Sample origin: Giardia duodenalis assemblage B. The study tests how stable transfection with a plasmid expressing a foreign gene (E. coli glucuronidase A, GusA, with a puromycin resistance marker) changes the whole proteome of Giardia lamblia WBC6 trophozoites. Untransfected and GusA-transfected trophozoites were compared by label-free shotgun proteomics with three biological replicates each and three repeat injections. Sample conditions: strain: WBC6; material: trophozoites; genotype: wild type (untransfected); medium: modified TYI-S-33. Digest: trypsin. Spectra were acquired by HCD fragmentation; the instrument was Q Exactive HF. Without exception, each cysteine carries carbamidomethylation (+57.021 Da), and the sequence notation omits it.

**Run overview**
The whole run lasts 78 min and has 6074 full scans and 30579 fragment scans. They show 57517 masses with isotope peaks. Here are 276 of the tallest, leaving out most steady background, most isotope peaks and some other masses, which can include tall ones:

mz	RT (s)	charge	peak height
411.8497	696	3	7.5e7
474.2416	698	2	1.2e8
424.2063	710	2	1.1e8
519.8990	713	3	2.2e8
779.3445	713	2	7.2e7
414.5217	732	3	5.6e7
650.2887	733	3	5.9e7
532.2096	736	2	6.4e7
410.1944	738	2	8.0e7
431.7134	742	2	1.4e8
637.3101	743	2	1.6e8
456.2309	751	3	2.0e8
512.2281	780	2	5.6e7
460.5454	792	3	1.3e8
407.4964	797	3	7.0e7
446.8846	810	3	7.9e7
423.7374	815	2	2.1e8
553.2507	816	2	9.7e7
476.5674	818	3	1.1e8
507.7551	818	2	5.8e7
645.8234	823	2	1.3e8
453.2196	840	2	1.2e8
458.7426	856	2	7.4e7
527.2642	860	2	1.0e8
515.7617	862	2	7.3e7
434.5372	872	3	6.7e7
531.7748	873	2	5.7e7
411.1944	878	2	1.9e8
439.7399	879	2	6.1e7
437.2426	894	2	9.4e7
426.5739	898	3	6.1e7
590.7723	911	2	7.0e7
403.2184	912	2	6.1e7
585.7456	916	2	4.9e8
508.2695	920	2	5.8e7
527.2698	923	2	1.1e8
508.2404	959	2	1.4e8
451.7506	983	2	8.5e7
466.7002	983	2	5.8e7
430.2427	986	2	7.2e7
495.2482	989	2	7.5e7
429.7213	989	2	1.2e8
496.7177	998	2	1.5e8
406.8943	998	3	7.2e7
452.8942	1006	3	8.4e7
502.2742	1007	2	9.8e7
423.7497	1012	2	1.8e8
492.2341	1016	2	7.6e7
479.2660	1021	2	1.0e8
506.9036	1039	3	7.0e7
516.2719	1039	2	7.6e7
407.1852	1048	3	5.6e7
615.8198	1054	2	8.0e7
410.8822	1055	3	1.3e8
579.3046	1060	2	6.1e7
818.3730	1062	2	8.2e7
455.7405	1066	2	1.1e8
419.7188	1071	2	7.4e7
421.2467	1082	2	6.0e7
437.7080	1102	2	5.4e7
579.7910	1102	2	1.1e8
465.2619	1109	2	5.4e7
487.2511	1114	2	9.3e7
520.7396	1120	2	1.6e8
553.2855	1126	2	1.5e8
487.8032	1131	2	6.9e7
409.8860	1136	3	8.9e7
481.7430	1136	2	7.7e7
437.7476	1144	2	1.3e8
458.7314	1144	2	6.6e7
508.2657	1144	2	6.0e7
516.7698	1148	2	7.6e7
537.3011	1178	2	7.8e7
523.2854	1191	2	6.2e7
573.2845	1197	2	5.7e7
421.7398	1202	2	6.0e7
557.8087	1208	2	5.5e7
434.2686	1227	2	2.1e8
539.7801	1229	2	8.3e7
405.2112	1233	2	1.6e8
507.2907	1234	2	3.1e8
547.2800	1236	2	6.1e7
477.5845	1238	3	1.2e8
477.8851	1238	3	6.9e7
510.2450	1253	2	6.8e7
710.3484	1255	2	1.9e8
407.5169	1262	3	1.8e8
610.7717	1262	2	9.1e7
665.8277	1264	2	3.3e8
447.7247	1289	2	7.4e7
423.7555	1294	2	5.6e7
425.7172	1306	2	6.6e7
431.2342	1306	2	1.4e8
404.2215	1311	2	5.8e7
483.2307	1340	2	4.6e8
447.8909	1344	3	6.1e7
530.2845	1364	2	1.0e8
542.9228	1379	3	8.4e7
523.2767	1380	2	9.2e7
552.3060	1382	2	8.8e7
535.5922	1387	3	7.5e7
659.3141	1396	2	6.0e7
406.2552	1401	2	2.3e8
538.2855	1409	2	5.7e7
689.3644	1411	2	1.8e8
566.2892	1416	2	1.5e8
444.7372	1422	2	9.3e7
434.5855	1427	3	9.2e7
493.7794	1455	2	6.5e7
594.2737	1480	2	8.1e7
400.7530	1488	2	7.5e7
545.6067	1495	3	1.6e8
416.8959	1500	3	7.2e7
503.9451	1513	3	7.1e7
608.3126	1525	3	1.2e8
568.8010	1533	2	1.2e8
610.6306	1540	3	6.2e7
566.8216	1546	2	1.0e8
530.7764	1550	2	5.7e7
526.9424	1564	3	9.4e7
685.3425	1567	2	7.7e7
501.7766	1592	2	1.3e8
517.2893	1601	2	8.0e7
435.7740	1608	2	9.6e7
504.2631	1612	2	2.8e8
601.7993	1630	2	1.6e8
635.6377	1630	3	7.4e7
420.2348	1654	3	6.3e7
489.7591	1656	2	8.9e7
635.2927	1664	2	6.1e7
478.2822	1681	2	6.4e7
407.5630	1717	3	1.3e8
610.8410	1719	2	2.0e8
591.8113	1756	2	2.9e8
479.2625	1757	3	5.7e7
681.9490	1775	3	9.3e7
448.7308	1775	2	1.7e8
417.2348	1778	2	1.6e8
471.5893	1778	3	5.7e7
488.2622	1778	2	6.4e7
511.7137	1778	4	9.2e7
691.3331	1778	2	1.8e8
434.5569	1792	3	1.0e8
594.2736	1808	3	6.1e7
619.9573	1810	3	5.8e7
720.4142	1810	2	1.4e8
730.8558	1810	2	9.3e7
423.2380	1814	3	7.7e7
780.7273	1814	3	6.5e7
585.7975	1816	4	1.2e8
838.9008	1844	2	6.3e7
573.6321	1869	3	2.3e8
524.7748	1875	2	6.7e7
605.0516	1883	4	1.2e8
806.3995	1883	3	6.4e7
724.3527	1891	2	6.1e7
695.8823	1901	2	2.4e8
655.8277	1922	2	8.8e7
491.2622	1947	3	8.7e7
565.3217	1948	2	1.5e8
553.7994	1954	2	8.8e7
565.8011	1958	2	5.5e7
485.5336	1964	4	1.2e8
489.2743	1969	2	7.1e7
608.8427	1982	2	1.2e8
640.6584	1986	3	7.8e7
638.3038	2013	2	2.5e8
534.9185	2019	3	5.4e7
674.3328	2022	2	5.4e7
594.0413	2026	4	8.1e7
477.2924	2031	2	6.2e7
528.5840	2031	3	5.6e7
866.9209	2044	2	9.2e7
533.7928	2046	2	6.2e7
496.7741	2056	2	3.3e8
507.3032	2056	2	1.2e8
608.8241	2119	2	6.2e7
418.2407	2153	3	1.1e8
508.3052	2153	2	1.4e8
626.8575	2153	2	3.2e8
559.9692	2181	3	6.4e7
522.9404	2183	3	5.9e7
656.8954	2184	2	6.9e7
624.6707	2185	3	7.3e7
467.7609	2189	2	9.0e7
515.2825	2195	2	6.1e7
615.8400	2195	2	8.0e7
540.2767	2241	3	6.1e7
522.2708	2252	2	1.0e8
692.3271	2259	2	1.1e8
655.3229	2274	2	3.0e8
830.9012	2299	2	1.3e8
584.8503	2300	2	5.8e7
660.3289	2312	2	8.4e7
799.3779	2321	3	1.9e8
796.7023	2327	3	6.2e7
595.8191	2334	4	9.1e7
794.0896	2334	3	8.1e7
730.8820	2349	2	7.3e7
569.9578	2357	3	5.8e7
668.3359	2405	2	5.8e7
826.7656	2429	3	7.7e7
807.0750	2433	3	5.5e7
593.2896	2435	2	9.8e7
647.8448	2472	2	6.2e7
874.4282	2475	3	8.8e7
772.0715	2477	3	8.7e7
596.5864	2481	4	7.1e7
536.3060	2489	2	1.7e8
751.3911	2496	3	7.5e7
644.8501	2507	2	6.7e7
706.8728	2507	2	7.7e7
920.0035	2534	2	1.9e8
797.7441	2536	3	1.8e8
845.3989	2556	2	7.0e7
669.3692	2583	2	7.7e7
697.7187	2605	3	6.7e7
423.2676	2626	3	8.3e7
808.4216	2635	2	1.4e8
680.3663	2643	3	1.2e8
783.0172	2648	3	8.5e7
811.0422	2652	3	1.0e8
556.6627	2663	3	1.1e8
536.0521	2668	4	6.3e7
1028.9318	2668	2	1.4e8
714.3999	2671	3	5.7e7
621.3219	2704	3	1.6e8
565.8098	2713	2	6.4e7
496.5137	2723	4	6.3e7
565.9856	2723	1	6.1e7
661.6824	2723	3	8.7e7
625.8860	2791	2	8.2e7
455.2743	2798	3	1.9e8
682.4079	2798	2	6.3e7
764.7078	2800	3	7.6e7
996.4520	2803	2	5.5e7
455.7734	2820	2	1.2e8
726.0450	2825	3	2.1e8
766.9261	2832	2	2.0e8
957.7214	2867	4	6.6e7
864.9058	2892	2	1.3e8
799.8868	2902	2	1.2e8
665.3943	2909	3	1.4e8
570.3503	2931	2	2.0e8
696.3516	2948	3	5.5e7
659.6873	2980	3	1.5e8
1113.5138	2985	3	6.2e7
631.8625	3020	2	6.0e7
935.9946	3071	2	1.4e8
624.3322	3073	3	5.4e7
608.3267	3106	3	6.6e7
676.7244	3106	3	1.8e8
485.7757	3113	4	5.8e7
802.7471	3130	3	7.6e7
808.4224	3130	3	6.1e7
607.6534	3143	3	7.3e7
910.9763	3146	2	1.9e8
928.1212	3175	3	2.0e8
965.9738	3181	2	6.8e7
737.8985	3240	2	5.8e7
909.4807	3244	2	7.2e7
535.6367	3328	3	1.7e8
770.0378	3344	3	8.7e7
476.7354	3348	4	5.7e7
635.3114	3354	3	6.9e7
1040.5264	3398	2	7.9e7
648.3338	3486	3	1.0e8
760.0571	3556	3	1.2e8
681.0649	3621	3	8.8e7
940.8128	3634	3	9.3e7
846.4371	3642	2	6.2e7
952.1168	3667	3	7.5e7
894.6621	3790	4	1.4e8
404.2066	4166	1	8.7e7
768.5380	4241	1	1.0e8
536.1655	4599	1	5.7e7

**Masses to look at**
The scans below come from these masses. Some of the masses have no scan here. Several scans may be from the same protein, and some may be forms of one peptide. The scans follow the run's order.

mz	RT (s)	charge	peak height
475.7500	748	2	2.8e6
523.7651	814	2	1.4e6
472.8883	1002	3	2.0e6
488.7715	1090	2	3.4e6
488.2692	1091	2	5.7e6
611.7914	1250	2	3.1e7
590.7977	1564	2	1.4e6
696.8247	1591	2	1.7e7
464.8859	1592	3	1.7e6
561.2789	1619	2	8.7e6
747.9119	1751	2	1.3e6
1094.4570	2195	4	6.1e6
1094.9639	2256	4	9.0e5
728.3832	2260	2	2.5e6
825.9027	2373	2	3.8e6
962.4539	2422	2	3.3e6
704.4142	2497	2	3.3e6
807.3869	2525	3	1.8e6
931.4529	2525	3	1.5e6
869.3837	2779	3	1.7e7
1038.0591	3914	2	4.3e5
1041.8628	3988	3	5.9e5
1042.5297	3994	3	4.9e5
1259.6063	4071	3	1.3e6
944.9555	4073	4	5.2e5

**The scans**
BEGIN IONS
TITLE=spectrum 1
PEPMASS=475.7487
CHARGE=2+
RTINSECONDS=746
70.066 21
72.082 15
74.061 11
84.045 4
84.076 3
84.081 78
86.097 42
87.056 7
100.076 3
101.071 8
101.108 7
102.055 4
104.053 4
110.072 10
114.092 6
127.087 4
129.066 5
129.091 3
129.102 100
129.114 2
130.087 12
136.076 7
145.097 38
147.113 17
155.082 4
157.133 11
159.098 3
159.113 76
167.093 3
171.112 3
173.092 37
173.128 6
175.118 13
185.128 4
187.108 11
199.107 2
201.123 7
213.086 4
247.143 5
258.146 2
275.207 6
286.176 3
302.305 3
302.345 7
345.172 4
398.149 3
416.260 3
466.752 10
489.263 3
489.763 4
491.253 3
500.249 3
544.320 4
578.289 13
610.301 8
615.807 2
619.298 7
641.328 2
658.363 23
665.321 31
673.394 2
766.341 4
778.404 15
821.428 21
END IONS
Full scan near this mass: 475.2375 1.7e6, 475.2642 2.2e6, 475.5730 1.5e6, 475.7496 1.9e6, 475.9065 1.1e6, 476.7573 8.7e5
ID: TALSSSQTR
Chance of being right: 99%
Marked peaks: y1 (175.12) | y4 (491.25) | y5 (578.29) | y6 (665.32) | y7 (778.40) | b2 (173.09) | b3 (286.18) | b2-H2O (155.08) | a1 (74.06) | a2 (145.10) | imm(Q-NH3) (84.05) | imm(L/I) (86.10) | imm(Q) (101.07) | imm(R) (129.11)
Probable second peptide in the scan: KYNQQLR (2+, m/z 475.26): y3 (416.26) | y4 (544.32) | y5 (658.36) | y6 (821.43)

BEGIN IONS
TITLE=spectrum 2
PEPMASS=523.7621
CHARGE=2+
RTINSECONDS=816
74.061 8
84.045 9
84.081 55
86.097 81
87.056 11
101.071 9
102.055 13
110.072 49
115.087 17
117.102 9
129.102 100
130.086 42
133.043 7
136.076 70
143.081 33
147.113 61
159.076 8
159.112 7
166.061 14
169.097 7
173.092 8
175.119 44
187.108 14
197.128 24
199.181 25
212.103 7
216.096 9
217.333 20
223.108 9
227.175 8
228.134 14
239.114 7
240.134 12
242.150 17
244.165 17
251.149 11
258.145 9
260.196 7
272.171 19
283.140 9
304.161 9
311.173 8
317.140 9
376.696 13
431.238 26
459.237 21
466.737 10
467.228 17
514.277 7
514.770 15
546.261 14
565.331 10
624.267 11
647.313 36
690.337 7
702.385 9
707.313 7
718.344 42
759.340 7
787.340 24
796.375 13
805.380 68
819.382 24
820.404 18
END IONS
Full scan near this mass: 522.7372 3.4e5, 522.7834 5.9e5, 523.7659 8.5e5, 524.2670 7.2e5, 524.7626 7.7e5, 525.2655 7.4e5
ID: AAVSATDAANR
Chance of being right: 90%
Marked peaks: y1 (175.12) | y4 (431.24) | y5 (546.26) | y6 (647.31) | y7 (718.34) | y8 (805.38) | b2 (143.08) | b3 (242.15) | b4-H2O (311.17) | a2 (115.09) | AVS-H2O internal (240.13) | AVS internal (258.15) | imm(T) (74.06) | imm(N) (87.06)

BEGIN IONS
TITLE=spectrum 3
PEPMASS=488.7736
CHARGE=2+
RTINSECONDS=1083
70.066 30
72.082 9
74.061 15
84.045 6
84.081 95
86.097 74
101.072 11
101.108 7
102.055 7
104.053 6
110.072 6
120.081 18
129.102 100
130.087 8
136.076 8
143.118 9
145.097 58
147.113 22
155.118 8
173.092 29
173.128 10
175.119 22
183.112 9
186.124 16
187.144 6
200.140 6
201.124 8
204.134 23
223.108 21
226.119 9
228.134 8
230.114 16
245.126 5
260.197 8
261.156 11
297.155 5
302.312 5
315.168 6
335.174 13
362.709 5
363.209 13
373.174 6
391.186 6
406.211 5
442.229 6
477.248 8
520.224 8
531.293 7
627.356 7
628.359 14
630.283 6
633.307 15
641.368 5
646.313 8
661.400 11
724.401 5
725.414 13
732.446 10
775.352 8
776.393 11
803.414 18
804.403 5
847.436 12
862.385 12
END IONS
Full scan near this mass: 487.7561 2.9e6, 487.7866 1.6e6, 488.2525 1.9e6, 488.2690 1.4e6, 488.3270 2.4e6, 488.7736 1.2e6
ID: KADALAAMGK at M+1
Chance of being right: 90%
Marked peaks: y1 (147.11) | y2 (204.13) | y3 (335.17) | y4 (406.21) | y5 (477.25) | y8 (776.39) | y9 (847.44) | b2 (200.14) | b3 (315.17) | b7 (641.37) | y1-H2O (129.10) | y1-NH3 (130.09) | y2-H2O (186.12) | b2-NH3 (183.11) | b3-H2O (297.16) | a1 (101.11) | imm(K-NH3) (84.08) | imm(L/I) (86.10) | imm(M) (104.05)

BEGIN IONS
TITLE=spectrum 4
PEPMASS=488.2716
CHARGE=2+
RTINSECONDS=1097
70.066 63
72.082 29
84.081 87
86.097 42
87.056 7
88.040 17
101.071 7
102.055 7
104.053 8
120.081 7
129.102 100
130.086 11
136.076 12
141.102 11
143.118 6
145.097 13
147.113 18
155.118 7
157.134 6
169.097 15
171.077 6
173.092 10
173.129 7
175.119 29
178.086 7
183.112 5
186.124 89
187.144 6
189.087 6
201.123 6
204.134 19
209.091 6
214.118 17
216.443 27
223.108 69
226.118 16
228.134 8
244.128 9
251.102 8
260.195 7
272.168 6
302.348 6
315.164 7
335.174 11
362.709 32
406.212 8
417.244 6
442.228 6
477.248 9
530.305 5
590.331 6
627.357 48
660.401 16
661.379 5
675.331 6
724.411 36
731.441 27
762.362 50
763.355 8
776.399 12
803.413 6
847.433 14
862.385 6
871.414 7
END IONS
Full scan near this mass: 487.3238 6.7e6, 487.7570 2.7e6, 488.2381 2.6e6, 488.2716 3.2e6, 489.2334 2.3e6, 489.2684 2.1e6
ID: KADALAAMGK
Chance of being right: 90%
Marked peaks: y1 (147.11) | y2 (204.13) | y3 (335.17) | y4 (406.21) | y5 (477.25) | y6 (590.33) | y8 (776.40) | y9 (847.43) | b3 (315.16) | y1-H2O (129.10) | y1-NH3 (130.09) | y2-H2O (186.12) | b2-NH3 (183.11) | imm(K-NH3) (84.08) | imm(L/I) (86.10) | imm(D) (88.04) | imm(M) (104.05)

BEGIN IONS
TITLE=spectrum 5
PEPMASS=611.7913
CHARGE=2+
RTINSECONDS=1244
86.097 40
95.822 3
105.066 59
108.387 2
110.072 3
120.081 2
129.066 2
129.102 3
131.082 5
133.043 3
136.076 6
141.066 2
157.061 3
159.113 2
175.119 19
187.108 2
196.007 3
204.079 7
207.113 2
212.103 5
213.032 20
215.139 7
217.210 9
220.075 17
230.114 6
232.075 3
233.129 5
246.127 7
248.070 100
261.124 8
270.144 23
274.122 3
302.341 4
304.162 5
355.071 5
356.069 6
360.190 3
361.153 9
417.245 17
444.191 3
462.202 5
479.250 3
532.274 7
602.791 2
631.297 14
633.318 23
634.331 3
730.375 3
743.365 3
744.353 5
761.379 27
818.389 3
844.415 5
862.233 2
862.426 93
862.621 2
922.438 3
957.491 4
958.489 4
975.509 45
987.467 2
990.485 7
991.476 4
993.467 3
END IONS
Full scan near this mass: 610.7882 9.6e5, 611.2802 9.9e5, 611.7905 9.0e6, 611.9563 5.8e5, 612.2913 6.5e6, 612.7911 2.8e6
ID: SCITQTDIER
Chance of being right: 99%
Marked peaks: y1 (175.12) | y2 (304.16) | y3 (417.25) | y4 (532.27) | y5 (633.32) | y6 (761.38) | y7 (862.43) | y8 (975.51) | b2 (248.07) | b3 (361.15) | b4 (462.20) | y6-H2O (743.37) | y6-NH3 (744.35) | y7-H2O (844.42) | y8-H2O (957.49) | y8-NH3 (958.49) | y8-H2O 2+ (479.25) | b4-H2O (444.19) | a2 (220.08) | TQ-H2O internal (212.10) | IT internal (215.14) | TQ internal (230.11) | CI-CO internal (246.13) | CI internal (274.12) | imm(L/I) (86.10) | imm(C(cam)) (133.04)

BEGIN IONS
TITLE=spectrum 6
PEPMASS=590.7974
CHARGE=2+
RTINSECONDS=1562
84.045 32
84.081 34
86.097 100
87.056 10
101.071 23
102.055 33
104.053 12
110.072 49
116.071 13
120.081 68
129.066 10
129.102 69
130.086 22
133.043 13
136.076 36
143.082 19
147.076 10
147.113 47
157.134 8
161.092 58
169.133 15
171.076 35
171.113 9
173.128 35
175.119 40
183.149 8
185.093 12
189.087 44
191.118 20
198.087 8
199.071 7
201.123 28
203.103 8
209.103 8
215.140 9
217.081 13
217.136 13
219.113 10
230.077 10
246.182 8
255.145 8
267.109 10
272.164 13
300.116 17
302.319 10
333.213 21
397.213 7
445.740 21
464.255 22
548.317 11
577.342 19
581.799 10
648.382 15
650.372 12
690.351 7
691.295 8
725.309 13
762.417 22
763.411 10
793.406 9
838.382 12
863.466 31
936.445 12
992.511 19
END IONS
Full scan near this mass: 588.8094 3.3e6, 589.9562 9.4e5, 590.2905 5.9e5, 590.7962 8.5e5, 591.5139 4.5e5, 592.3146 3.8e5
ID: TSETNALMSVK
Chance of being right: 99%
From: Histone chaperone RTTP family protein (QR46_3147, A0A132NSA4)
Marked peaks: y1 (147.11) | y2 (246.18) | y3 (333.21) | y4 (464.26) | y5 (577.34) | y6 (648.38) | y7 (762.42) | y8 (863.47) | y9 (992.51) | b2 (189.09) | y1-H2O (129.10) | y1-NH3 (130.09) | b2-H2O (171.08) | b3-H2O (300.12) | a2 (161.09) | p-H2O 2+ (581.80) | imm(E-H2O) (84.05) | imm(K-NH3) (84.08) | imm(L/I) (86.10) | imm(N) (87.06) | imm(E) (102.06) | imm(M) (104.05)

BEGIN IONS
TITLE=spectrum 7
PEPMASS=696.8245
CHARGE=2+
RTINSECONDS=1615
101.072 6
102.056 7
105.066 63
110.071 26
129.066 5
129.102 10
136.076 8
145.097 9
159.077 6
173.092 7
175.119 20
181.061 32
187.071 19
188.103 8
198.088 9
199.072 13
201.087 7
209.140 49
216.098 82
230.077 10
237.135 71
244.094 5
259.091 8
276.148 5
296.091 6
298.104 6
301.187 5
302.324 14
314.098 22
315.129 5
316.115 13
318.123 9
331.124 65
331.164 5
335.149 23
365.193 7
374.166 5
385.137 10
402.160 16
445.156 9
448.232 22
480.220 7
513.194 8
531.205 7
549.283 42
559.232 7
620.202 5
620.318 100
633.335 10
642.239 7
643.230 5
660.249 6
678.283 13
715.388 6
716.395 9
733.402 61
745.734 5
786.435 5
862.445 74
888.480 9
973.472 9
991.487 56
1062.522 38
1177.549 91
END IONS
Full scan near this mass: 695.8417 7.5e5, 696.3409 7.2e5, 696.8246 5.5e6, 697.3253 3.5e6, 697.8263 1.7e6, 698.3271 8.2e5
ID: SQDAEEIATICR
Chance of being right: 99%
Marked peaks: y1 (175.12) | y2 (335.15) | y3 (448.23) | y4 (549.28) | y5 (620.32) | y6 (733.40) | y7 (862.45) | y8 (991.49) | y9 (1062.52) | y10 (1177.55) | b2 (216.10) | b3 (331.12) | b4 (402.16) | b5 (531.21) | b6 (660.25) | y2-NH3 (318.12) | y6-H2O (715.39) | y8-H2O (973.47) | b2-H2O (198.09) | b2-NH3 (199.07) | b3-NH3 (314.10) | b4-NH3 (385.14) | b5-H2O (513.19) | b6-H2O (642.24) | a2 (188.10) | a4 (374.17) | AT-CO internal (145.10) | DA-CO internal (159.08) | AT internal (173.09) | DA internal (187.07) | AE internal (201.09) | QD internal (244.09) | EE internal (259.09) | DAE-H2O internal (298.10) | QDA internal (315.13) | DAE internal (316.12) | DAEE internal (445.16) | imm(Q) (101.07) | imm(E) (102.06)

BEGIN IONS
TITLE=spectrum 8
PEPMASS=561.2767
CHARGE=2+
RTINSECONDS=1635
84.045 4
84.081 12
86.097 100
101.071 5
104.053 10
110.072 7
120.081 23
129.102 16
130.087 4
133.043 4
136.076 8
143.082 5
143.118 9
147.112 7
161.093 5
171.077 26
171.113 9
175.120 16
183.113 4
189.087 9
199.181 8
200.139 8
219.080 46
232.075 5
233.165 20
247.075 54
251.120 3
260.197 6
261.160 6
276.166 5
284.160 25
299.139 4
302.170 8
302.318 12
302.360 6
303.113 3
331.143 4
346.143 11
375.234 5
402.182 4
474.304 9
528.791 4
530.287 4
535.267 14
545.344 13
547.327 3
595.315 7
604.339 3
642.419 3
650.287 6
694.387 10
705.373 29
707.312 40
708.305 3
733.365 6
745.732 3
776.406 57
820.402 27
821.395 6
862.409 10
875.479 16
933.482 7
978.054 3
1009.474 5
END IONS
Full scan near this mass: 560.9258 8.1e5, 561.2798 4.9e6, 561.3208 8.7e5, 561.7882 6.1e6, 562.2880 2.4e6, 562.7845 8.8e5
ID: DMVACAVVTR
Chance of being right: 99%
Marked peaks: y1 (175.12) | y2 (276.17) | y3 (375.23) | y4 (474.30) | y5 (545.34) | y6 (705.37) | y7 (776.41) | y8 (875.48) | b2 (247.08) | b3 (346.14) | a2 (219.08) | ACA internal (303.11) | VAC internal (331.14) | VACA internal (402.18) | imm(M) (104.05) | imm(C(cam)) (133.04)

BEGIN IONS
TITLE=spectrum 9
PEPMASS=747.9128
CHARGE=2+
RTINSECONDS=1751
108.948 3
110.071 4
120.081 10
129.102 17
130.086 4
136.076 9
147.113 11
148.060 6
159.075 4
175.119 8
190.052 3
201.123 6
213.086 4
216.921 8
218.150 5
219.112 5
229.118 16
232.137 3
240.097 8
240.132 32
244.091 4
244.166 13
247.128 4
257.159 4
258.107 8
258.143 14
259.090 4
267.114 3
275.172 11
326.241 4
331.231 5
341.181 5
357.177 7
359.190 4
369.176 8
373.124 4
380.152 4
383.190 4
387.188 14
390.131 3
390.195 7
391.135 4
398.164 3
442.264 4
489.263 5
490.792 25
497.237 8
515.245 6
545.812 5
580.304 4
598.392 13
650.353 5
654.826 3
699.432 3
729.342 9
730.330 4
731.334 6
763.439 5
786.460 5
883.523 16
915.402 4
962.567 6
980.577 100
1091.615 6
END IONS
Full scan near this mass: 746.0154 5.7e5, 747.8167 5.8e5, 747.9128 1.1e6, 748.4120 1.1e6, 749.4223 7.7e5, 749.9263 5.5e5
ID: GTVEQPPSTPAVLAK
Chance of being right: 99%
Marked peaks: y1 (147.11) | y2 (218.15) | y3 (331.23) | y6 (598.39) | y7 (699.43) | y8 (786.46) | y9 (883.52) | y9 2+ (442.26) | y10 (980.58) | y10 2+ (490.79) | b2 (159.08) | b3 (258.14) | b4 (387.19) | b5 (515.25) | y1-H2O (129.10) | y1-NH3 (130.09) | y2-NH3 (201.12) | y10-H2O (962.57) | y11-NH3 (1091.62) | y11-H2O 2+ (545.81) | b3-H2O (240.13) | b4-H2O (369.18) | b5-H2O (497.24) | a4 (359.19) | VE internal (229.12) | EQ-H2O internal (240.10) | EQ internal (258.11) | VEQ internal (357.18) | PPST internal (383.19)

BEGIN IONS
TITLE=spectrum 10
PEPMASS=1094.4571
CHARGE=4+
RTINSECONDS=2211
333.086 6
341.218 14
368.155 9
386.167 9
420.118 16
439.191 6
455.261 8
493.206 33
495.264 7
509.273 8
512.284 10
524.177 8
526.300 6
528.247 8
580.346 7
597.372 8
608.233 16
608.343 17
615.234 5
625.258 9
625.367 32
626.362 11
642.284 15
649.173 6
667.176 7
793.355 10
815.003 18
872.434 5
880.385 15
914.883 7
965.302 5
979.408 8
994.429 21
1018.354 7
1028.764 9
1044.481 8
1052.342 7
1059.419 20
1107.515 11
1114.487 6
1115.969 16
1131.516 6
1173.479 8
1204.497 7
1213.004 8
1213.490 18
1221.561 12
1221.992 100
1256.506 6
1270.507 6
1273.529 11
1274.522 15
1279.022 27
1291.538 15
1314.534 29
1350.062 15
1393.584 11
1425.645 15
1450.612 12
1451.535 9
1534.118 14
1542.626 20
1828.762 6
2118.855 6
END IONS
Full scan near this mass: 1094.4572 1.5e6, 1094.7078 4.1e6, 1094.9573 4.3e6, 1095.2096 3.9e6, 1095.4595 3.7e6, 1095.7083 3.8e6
ID: VQLNGISCGDSCPSNSAANPDICECNEGFNLNSGKDGCEK
Chance of being right: 99%
Marked peaks: y4 (493.21) | y5 (608.23) | y7 (793.36) | y8 (880.39) | y9 (994.43) | y10 (1107.52) | y11 (1221.56) | y13 (1425.65) | y16 (1828.76) | y16 2+ (914.88) | y17 2+ (979.41) | y18 2+ (1059.42) | y19 2+ (1115.97) | y20 2+ (1173.48) | y21 2+ (1221.99) | y21 3+ (815.00) | y22 2+ (1279.02) | y23 2+ (1314.53) | y24 2+ (1350.06) | y25 2+ (1393.58) | y26 2+ (1450.61) | y28 2+ (1542.63) | y28 3+ (1028.76) | b3 (341.22) | b4 (455.26) | b5 (512.28) | b6 (625.37) | b8 (872.43) | b10 (1044.48) | b11 (1131.52) | b12 (1291.54) | y21-H2O 2+ (1213.00) | y21-NH3 2+ (1213.49) | y22-NH3 2+ (1270.51) | y28-NH3 2+ (1534.12) | b5-NH3 (495.26) | b6-NH3 (608.34) | b11-NH3 (1114.49) | b12-H2O (1273.53) | b12-NH3 (1274.52) | a6 (597.37) | CGD internal (333.09) | PSNS internal (386.17) | SCGD internal (420.12)

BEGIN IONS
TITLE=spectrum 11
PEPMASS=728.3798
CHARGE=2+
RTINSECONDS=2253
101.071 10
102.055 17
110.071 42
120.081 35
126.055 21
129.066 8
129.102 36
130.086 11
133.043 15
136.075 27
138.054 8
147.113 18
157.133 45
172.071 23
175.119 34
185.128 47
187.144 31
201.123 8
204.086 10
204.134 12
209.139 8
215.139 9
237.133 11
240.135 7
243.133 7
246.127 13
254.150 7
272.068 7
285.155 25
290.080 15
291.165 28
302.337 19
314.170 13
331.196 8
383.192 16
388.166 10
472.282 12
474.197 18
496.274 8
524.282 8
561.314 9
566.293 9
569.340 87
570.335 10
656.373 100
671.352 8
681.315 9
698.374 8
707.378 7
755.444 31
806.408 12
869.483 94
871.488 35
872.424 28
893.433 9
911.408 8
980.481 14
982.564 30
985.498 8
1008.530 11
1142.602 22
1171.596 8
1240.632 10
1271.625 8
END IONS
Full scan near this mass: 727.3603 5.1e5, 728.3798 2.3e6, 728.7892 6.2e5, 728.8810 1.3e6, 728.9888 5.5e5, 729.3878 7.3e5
ID: ALECINVSPPSIR
Chance of being right: 90%
Marked peaks: y1 (175.12) | y4 (472.28) | y5 (569.34) | y6 (656.37) | y7 (755.44) | y8 (869.48) | y9 (982.56) | y10 (1142.60) | y11 (1271.63) | b2 (185.13) | b3 (314.17) | b4 (474.20) | a2 (157.13) | SI internal (201.12) | LE-CO internal (215.14) | LE internal (243.13) | EC-H2O internal (272.07) | EC internal (290.08) | CIN internal (388.17) | imm(E) (102.06) | imm(C(cam)) (133.04)

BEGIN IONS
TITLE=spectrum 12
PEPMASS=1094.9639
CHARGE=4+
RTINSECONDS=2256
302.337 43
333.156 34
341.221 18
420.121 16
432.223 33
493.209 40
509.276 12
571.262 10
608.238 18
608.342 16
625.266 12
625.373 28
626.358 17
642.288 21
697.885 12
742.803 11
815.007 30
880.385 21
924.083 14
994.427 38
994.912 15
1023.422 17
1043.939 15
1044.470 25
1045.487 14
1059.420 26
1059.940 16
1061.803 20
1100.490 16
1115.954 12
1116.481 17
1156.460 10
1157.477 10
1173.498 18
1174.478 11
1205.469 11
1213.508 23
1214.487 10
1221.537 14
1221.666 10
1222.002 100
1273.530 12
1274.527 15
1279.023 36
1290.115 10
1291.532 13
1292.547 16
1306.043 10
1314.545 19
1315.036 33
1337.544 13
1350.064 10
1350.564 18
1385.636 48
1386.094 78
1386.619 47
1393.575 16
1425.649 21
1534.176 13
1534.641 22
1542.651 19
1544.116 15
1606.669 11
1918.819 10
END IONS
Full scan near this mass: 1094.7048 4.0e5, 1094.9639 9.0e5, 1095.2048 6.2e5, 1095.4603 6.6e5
ID: VQLNGISCGDSCPSNSAANPDICECNEGFNLNSGKDGCEK at M+2
Chance of being right: 85%
Marked peaks: y4 (493.21) | y5 (608.24) | y8 (880.39) | y9 (994.43) | y11 (1221.54) | y13 (1425.65) | y18 2+ (1059.42) | y19 2+ (1115.95) | y20 2+ (1173.50) | y21 2+ (1222.00) | y21 3+ (815.01) | y22 2+ (1279.02) | y23 2+ (1314.55) | y24 2+ (1350.06) | y25 2+ (1393.58) | y28 2+ (1542.65) | b3 (341.22) | b6 (625.37) | b10 (1044.47) | b12 (1291.53) | y21-NH3 2+ (1213.51) | y23-NH3 2+ (1306.04) | b6-NH3 (608.34) | b12-H2O (1273.53) | b12-NH3 (1274.53) | SCGD internal (420.12) | GFNL internal (432.22) | y23 2+ isotope (1315.04) | y24 2+ isotope (1350.56)

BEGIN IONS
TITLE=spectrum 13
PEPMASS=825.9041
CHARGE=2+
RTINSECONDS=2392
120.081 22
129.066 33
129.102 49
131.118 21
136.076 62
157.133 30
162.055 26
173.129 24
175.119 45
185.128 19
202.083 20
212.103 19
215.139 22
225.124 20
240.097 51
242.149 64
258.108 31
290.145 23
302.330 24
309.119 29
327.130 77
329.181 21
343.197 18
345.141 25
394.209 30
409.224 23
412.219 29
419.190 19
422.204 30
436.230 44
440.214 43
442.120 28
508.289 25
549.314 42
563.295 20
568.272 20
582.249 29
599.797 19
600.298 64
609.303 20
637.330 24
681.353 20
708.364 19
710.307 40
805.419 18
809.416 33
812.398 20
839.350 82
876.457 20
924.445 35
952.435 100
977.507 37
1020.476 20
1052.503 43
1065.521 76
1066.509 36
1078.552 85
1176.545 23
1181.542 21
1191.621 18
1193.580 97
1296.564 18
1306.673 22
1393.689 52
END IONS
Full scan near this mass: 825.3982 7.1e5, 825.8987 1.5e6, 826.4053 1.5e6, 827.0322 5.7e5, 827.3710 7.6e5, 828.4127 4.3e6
ID: EQSIQLLEQYERD
Chance of being right: 99%
Marked peaks: y2 (290.15) | y3 (419.19) | y4 (582.25) | y5 (710.31) | y6 (839.35) | y7 (952.44) | y8 (1065.52) | y9 (1193.58) | y10 (1306.67) | y11 (1393.69) | b2 (258.11) | b3 (345.14) | y9-NH3 (1176.55) | b2-H2O (240.10) | b3-H2O (327.13) | b4-H2O (440.21) | b5-H2O (568.27) | b6-H2O (681.35) | IQ internal (242.15) | QSI internal (329.18) | imm(Y) (136.08)

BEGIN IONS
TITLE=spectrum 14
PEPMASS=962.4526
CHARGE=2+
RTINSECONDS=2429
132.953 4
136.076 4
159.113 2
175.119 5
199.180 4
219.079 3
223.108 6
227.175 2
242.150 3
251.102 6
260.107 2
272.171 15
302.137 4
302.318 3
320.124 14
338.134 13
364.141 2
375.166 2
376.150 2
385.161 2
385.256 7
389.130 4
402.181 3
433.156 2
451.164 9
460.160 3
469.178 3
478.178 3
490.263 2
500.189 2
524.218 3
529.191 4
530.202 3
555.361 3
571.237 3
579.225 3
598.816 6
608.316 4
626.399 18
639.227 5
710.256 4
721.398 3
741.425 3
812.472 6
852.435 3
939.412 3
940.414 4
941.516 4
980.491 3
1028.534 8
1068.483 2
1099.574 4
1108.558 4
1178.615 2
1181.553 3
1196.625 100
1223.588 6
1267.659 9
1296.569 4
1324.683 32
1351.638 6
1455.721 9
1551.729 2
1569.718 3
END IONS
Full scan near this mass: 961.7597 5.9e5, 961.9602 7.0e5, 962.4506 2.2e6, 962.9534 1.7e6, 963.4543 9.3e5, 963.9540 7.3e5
ID: SYSMMGAPASEADAGIIPR
Chance of being right: 99%
Marked peaks: y1 (175.12) | y2 (272.17) | y3 (385.26) | y5 (555.36) | y6 (626.40) | y7 (741.43) | y10 (1028.53) | y11 (1099.57) | y12 (1196.63) | y12 2+ (598.82) | y13 (1267.66) | y14 (1324.68) | y15 (1455.72) | b2 (251.10) | b3 (338.13) | b4 (469.18) | y12-H2O (1178.62) | b3-H2O (320.12) | b4-H2O (451.16) | b6-H2O (639.23) | a2 (223.11) | II-CO internal (199.18) | SM internal (219.08) | II internal (227.18) | AGI internal (242.15) | MGA internal (260.11) | PASEAD internal (571.24) | imm(Y) (136.08)

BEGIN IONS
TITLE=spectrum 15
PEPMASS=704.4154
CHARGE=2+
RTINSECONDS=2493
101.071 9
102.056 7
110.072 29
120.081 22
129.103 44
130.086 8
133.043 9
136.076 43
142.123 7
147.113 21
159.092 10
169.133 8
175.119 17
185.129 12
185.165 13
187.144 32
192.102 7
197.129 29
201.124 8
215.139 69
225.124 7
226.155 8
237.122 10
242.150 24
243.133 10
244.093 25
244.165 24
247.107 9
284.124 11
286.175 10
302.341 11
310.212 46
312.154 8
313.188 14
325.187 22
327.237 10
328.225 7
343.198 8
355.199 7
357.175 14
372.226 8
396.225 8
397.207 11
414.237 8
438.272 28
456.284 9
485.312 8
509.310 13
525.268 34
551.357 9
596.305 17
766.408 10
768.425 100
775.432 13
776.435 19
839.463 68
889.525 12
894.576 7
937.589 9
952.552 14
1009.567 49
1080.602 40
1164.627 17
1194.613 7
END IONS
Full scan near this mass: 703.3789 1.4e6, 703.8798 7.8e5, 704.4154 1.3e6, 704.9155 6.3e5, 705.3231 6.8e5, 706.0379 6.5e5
ID: LTIAGIAPGELQPK
Chance of being right: 99%
Marked peaks: y1 (147.11) | y2 (244.17) | y3 (372.23) | y4 (485.31) | y7 (768.43) | y8 (839.46) | y9 (952.55) | y10 (1009.57) | y11 (1080.60) | b2 (215.14) | b3 (328.23) | b5 (456.28) | y1-H2O (129.10) | y1-NH3 (130.09) | y2-H2O (226.16) | y3-NH3 (355.20) | b2-H2O (197.13) | b3-H2O (310.21) | b5-H2O (438.27) | b6-H2O (551.36) | a2 (187.14) | IA internal (185.13) | EL-H2O internal (225.12) | LQ internal (242.15) | EL internal (243.13) | PGE internal (284.12) | TIA internal (286.18) | AGIA internal (313.19) | TIAG internal (343.20) | PGEL internal (397.21) | PGELQ internal (525.27) | imm(Q) (101.07) | imm(E) (102.06)

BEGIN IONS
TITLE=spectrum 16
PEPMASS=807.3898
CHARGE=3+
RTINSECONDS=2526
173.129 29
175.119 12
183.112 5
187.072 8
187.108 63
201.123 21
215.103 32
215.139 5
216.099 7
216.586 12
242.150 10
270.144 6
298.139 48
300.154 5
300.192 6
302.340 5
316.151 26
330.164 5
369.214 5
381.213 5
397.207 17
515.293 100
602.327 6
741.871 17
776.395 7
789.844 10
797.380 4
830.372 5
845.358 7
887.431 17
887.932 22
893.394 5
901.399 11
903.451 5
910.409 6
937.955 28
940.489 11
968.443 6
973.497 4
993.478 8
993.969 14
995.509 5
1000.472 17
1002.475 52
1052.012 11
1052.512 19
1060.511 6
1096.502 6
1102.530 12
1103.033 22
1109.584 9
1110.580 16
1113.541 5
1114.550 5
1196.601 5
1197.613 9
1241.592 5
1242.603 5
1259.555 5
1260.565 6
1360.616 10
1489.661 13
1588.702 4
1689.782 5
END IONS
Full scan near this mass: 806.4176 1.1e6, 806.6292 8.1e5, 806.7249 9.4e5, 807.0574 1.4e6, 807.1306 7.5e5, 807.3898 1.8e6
ID: DVTVETYQGFVETYRDPSGVR at M+2
Chance of being right: 90%
Marked peaks: y1 (175.12) | y5 (515.29) | y13 2+ (741.87) | y15 2+ (887.43) | y16 2+ (937.96) | y17 2+ (1002.48) | y18 2+ (1052.01) | y19 2+ (1102.53) | b2 (215.10) | b3 (316.15) | y14-NH3 2+ (797.38) | y17-H2O 2+ (993.48) | y17-NH3 2+ (993.97) | b3-H2O (298.14) | b4-H2O (397.21) | a2 (187.11) | VT-CO internal (173.13) | VT-H2O internal (183.11) | VT internal (201.12) | VTV internal (300.19) | TVE internal (330.16) | y15 2+ isotope (887.93) | y18 2+ isotope (1052.51) | y19 2+ isotope (1103.03)

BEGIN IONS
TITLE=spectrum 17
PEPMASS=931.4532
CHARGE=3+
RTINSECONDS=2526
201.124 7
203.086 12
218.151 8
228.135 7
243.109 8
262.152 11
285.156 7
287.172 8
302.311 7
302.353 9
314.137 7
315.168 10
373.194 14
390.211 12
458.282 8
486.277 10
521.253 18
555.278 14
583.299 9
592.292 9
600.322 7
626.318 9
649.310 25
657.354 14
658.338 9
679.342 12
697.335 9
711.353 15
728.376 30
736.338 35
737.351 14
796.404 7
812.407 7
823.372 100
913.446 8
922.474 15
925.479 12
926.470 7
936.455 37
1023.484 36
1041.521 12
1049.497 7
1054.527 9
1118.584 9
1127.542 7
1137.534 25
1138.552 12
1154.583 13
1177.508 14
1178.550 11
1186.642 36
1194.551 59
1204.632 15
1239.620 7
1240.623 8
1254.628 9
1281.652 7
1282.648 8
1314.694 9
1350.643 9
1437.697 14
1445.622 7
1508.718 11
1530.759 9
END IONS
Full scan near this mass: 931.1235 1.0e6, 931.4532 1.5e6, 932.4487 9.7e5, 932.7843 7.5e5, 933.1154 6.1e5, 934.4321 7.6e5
ID: AMLGLNQPTDIQASGVGNSISSGAMQSR at M+2
Chance of being right: 98%
Marked peaks: y2 (262.15) | y3 (390.21) | y4 (521.25) | y5 (592.29) | y6 (649.31) | y7 (736.34) | y8 (823.37) | y9 (936.46) | y10 (1023.48) | y11 (1137.53) | y12 (1194.55) | y14 (1350.64) | y15 (1437.70) | y16 (1508.72) | b2 (203.09) | b4 (373.19) | b5 (486.28) | b6 (600.32) | b7 (728.38) | b9 (926.47) | b10 (1041.52) | b11 (1154.58) | b12 (1282.65) | y12-NH3 (1177.51) | b6-NH3 (583.30) | b7-NH3 (711.35) | a5 (458.28) | SI internal (201.12) | LN internal (228.14) | NQ internal (243.11) | GLN internal (285.16) | PTD internal (314.14) | NSI internal (315.17) | PTDIQ internal (555.28) | PTDIQA internal (626.32)

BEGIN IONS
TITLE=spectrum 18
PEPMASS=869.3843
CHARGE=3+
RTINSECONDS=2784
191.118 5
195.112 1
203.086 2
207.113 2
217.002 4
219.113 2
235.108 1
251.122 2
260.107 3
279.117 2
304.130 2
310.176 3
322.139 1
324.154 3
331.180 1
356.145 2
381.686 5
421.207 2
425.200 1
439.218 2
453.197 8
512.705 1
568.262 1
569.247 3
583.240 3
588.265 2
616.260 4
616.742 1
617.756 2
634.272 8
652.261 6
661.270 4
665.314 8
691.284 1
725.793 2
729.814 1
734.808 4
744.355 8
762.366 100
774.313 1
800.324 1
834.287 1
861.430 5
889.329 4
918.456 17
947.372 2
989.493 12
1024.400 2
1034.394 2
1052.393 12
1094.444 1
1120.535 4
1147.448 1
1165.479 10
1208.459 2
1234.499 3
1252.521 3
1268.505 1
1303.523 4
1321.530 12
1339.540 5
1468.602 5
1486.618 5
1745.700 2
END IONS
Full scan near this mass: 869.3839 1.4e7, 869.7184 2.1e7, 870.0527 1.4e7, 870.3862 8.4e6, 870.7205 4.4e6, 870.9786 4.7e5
ID: AFSESDHDYISSFMAGVPPEEYK
Chance of being right: 99%
Marked peaks: y2 (310.18) | y3 (439.22) | y4 (568.26) | y5 (665.31) | y6 (762.37) | y6 2+ (381.69) | y7 (861.43) | y8 (918.46) | y9 (989.49) | y10 (1120.54) | b2 (219.11) | b7 (774.31) | b8 (889.33) | b9 (1052.39) | b10 (1165.48) | b10 2+ (583.24) | b11 (1252.52) | b12 (1339.54) | b13 (1486.62) | b16 (1745.70) | y3-H2O (421.21) | y5-H2O 2+ (324.15) | y6-H2O (744.36) | b9-H2O (1034.39) | b11-H2O (1234.50) | b11-H2O 2+ (617.76) | b12-H2O (1321.53) | b12-H2O 2+ (661.27) | b13-H2O (1468.60) | b13-H2O 2+ (734.81) | b14-H2O 2+ (800.32) | a2 (191.12) | a9 (1024.40) | PP internal (195.11) | MA internal (203.09) | FS-CO internal (207.11) | FS internal (235.11) | FM-CO internal (251.12) | MAG internal (260.11) | FM internal (279.12) | SSF-H2O internal (304.13) | SSF internal (322.14) | PEE internal (356.15) | PPEE internal (453.20) | PPEEY internal (616.26)

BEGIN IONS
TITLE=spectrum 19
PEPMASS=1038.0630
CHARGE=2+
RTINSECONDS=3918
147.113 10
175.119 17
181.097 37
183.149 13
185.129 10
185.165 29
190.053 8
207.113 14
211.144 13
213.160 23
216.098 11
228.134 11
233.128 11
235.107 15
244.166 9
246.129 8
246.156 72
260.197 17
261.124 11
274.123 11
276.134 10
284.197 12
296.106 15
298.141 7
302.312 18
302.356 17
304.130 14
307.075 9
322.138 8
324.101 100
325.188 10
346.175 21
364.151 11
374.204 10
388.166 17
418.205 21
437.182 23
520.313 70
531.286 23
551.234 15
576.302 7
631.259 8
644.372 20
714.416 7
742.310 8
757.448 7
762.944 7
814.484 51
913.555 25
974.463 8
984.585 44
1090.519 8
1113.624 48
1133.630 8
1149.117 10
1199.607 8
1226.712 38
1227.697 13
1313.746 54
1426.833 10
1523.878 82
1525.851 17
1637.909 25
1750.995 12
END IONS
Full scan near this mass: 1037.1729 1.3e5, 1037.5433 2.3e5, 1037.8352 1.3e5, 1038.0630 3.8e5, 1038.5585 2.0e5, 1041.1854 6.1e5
ID: YCINPLSLEAVGLIIGDAR at M+1
Chance of being right: 90%
Marked peaks: y1 (175.12) | y2 (246.16) | y4 (418.21) | y5 (531.29) | y6 (644.37) | y7 (757.45) | y8 (814.48) | y9 (913.56) | y10 (984.59) | y11 (1113.62) | y12 (1226.71) | y13 (1313.75) | y14 (1426.83) | y15 (1523.88) | y16 (1637.91) | y17 (1751.00) | b2 (324.10) | b3 (437.18) | b4 (551.23) | b9 (1090.52) | b5-NH3 (631.26) | a2 (296.11) | PL-CO internal (183.15) | PL internal (211.14) | IN internal (228.13) | CI-CO internal (246.13) | CI internal (274.12) | GLI internal (284.20) | INP internal (325.19) | CIN internal (388.17)

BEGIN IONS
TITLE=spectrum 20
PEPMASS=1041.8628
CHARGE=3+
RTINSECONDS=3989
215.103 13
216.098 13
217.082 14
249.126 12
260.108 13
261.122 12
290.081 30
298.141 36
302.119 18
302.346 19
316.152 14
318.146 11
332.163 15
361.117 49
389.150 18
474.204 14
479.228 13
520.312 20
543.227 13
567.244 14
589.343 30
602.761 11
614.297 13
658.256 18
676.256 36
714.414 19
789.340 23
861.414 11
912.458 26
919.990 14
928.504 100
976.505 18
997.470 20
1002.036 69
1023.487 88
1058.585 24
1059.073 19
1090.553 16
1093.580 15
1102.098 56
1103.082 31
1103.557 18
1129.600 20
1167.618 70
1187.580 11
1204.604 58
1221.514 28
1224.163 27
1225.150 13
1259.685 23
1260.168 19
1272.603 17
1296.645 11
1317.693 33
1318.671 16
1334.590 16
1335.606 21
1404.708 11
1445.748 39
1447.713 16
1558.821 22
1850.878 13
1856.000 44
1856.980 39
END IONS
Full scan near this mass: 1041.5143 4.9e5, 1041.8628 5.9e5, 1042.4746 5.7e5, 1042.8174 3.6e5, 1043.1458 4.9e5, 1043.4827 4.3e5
ID: DTVCEALMSIFPSLLQINNSNSVSAQKR at M+1
Chance of being right: 99%
Marked peaks: y5 (589.34) | y9 (976.51) | y10 (1090.55) | y11 (1204.60) | y12 (1317.69) | y13 (1445.75) | y14 (1558.82) | y17 (1856.00) | y17 2+ (928.50) | y18 2+ (1002.04) | y19 2+ (1058.59) | y20 2+ (1102.10) | y21 2+ (1167.62) | y22 2+ (1224.16) | y23 2+ (1259.69) | b2 (217.08) | b3 (316.15) | b6 (676.26) | b7 (789.34) | y11-NH3 (1187.58) | y17-NH3 2+ (919.99) | y20-NH3 2+ (1093.58) | b3-H2O (298.14) | b6-H2O (658.26) | VC internal (260.11) | CE internal (290.08) | LMS internal (332.16) | CEA internal (361.12) | VCE internal (389.15) | CEAL internal (474.20)

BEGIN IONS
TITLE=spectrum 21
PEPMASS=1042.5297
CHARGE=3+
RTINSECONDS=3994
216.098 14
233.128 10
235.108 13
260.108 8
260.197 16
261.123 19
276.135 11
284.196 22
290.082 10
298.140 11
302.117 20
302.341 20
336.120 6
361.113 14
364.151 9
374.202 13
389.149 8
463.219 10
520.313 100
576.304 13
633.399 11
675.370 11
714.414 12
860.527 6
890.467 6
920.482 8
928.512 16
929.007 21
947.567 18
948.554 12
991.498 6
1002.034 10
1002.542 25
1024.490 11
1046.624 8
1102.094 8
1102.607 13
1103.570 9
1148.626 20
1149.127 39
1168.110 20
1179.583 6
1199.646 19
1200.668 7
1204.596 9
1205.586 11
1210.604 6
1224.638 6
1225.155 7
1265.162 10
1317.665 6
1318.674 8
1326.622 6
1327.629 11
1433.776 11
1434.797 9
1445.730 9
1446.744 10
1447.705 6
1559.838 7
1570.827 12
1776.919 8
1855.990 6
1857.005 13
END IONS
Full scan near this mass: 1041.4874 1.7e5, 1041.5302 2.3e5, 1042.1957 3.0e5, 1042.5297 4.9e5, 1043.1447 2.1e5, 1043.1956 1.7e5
ID: DTVCEALMSIFPSLLQINNSNSVSAQKR at M+3
Chance of being right: 60%
Marked peaks: y11 (1204.60) | y12 (1317.67) | y13 (1445.73) | y17 (1855.99) | y17 2+ (928.51) | y18 2+ (1002.03) | y20 2+ (1102.09) | b3-H2O (298.14) | y17 2+ isotope (929.01) | y18 2+ isotope (1002.54) | y12 isotope (1318.67) | y13 isotope (1446.74) | y17 isotope (1857.01)

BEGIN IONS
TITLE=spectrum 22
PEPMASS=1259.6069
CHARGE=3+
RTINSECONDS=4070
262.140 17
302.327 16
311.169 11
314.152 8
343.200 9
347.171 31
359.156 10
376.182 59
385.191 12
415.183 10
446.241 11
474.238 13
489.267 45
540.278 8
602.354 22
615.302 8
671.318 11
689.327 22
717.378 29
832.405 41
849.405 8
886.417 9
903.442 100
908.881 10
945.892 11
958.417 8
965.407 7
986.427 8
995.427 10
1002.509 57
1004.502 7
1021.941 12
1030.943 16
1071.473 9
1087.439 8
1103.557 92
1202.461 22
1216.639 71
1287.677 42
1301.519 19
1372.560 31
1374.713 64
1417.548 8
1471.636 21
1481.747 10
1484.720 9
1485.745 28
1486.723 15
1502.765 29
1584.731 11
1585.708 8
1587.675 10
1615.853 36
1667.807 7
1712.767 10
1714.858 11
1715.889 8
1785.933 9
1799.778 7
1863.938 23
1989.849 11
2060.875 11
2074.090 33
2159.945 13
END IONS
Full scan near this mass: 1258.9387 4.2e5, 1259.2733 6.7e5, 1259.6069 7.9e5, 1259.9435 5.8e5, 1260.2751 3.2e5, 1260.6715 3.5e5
ID: LMSAASQPDEASHGTEYDVAVLQSALTVADDIINDK at M+2
Chance of being right: 99%
Marked peaks: y2 (262.14) | y3 (376.18) | y4 (489.27) | y5 (602.35) | y6 (717.38) | y7 (832.41) | y8 (903.44) | y9 (1002.51) | y10 (1103.56) | y11 (1216.64) | y12 (1287.68) | y13 (1374.71) | y14 (1502.77) | y15 (1615.85) | b5 (474.24) | b7 (689.33) | b18 2+ (945.89) | b19 (1989.85) | b19 2+ (995.43) | b20 (2060.88) | b20 2+ (1030.94) | b21 (2159.95) | y3-NH3 (359.16) | y8-NH3 (886.42) | y14-NH3 (1485.75) | b3-H2O (314.15) | b4-H2O (385.19) | b7-H2O (671.32) | b19-H2O 2+ (986.43) | b20-H2O 2+ (1021.94) | b21-H2O 2+ (1071.47) | a5 (446.24) | ADDI internal (415.18)

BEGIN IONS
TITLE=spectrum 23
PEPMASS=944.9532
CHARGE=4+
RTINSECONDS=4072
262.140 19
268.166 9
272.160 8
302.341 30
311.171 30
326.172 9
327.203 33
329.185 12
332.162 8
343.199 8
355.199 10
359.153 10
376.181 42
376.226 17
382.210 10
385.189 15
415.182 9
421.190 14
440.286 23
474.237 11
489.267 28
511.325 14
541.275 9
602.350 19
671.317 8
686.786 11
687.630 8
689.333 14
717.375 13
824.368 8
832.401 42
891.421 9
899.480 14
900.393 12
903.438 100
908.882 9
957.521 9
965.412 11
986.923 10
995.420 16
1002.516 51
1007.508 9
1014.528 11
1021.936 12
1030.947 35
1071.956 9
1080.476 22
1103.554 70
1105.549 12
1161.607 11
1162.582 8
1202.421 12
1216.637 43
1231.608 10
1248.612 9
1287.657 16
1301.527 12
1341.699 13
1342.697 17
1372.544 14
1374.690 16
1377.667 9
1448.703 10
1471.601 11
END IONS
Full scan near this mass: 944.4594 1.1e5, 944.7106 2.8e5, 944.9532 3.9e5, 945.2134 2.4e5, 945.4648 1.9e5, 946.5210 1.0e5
ID: LMSAASQPDEASHGTEYDVAVLQSALTVADDIINDK at M+2
Chance of being right: 70%
Close rivals: LMSAASQPDEASHGTEYDVAVLQ(deam)SALTVADDIINDK at M+1 25%
Deamidation and a 13C precursor both add about 1 Da.
Marked peaks under the best match: y2 (262.14) | y3 (376.18) | y4 (489.27) | y5 (602.35) | y6 (717.38) | y7 (832.40) | y8 (903.44) | y9 (1002.52) | y10 (1103.55) | y11 (1216.64) | y12 (1287.66) | y13 (1374.69) | b3 (332.16) | b5 (474.24) | b7 (689.33) | b19 2+ (995.42) | b20 2+ (1030.95) | b21 2+ (1080.48) | y3-NH3 (359.15) | b4-H2O (385.19) | b7-H2O (671.32) | b19-NH3 2+ (986.92) | b20-H2O 2+ (1021.94) | b21-NH3 2+ (1071.96) | SAL internal (272.16) | ADDI internal (415.18)

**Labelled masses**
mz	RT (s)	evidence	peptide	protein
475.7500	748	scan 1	TALSSSQTR	-
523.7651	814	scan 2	AAVSATDAANR	-
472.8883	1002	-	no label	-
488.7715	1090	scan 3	KADALAAMGK at M+1	-
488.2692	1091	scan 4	KADALAAMGK	-
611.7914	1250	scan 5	SCITQTDIER	-
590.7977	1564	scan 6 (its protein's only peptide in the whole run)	TSETNALMSVK	Histone chaperone RTTP family protein (A0A132NSA4) (rests on one peptide)
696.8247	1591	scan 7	SQDAEEIATICR	-
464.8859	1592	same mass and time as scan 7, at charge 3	SQDAEEIATICR	-
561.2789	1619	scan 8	DMVACAVVTR	-
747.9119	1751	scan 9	GTVEQPPSTPAVLAK	-
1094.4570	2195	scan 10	VQLNGISCGDSCPSNSAANPDICECNEGFNLNSGKDGCEK	-
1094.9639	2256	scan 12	VQLNGISCGDSCPSNSAANPDICECNEGFNLNSGKDGCEK at M+2	-
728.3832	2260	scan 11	ALECINVSPPSIR	-
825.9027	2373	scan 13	EQSIQLLEQYERD	-
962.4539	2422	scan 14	SYSMMGAPASEADAGIIPR	-
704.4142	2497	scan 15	LTIAGIAPGELQPK	-
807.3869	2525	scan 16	DVTVETYQGFVETYRDPSGVR at M+2	-
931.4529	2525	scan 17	AMLGLNQPTDIQASGVGNSISSGAMQSR at M+2	-
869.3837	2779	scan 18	AFSESDHDYISSFMAGVPPEEYK	-
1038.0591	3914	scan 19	YCINPLSLEAVGLIIGDAR at M+1	-
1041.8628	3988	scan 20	DTVCEALMSIFPSLLQINNSNSVSAQKR at M+1	-
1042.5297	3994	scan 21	DTVCEALMSIFPSLLQINNSNSVSAQKR at M+3 (uncertain)	-
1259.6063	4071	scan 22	LMSAASQPDEASHGTEYDVAVLQSALTVADDIINDK at M+2	-
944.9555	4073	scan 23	LMSAASQPDEASHGTEYDVAVLQSALTVADDIINDK at M+2 (uncertain)	-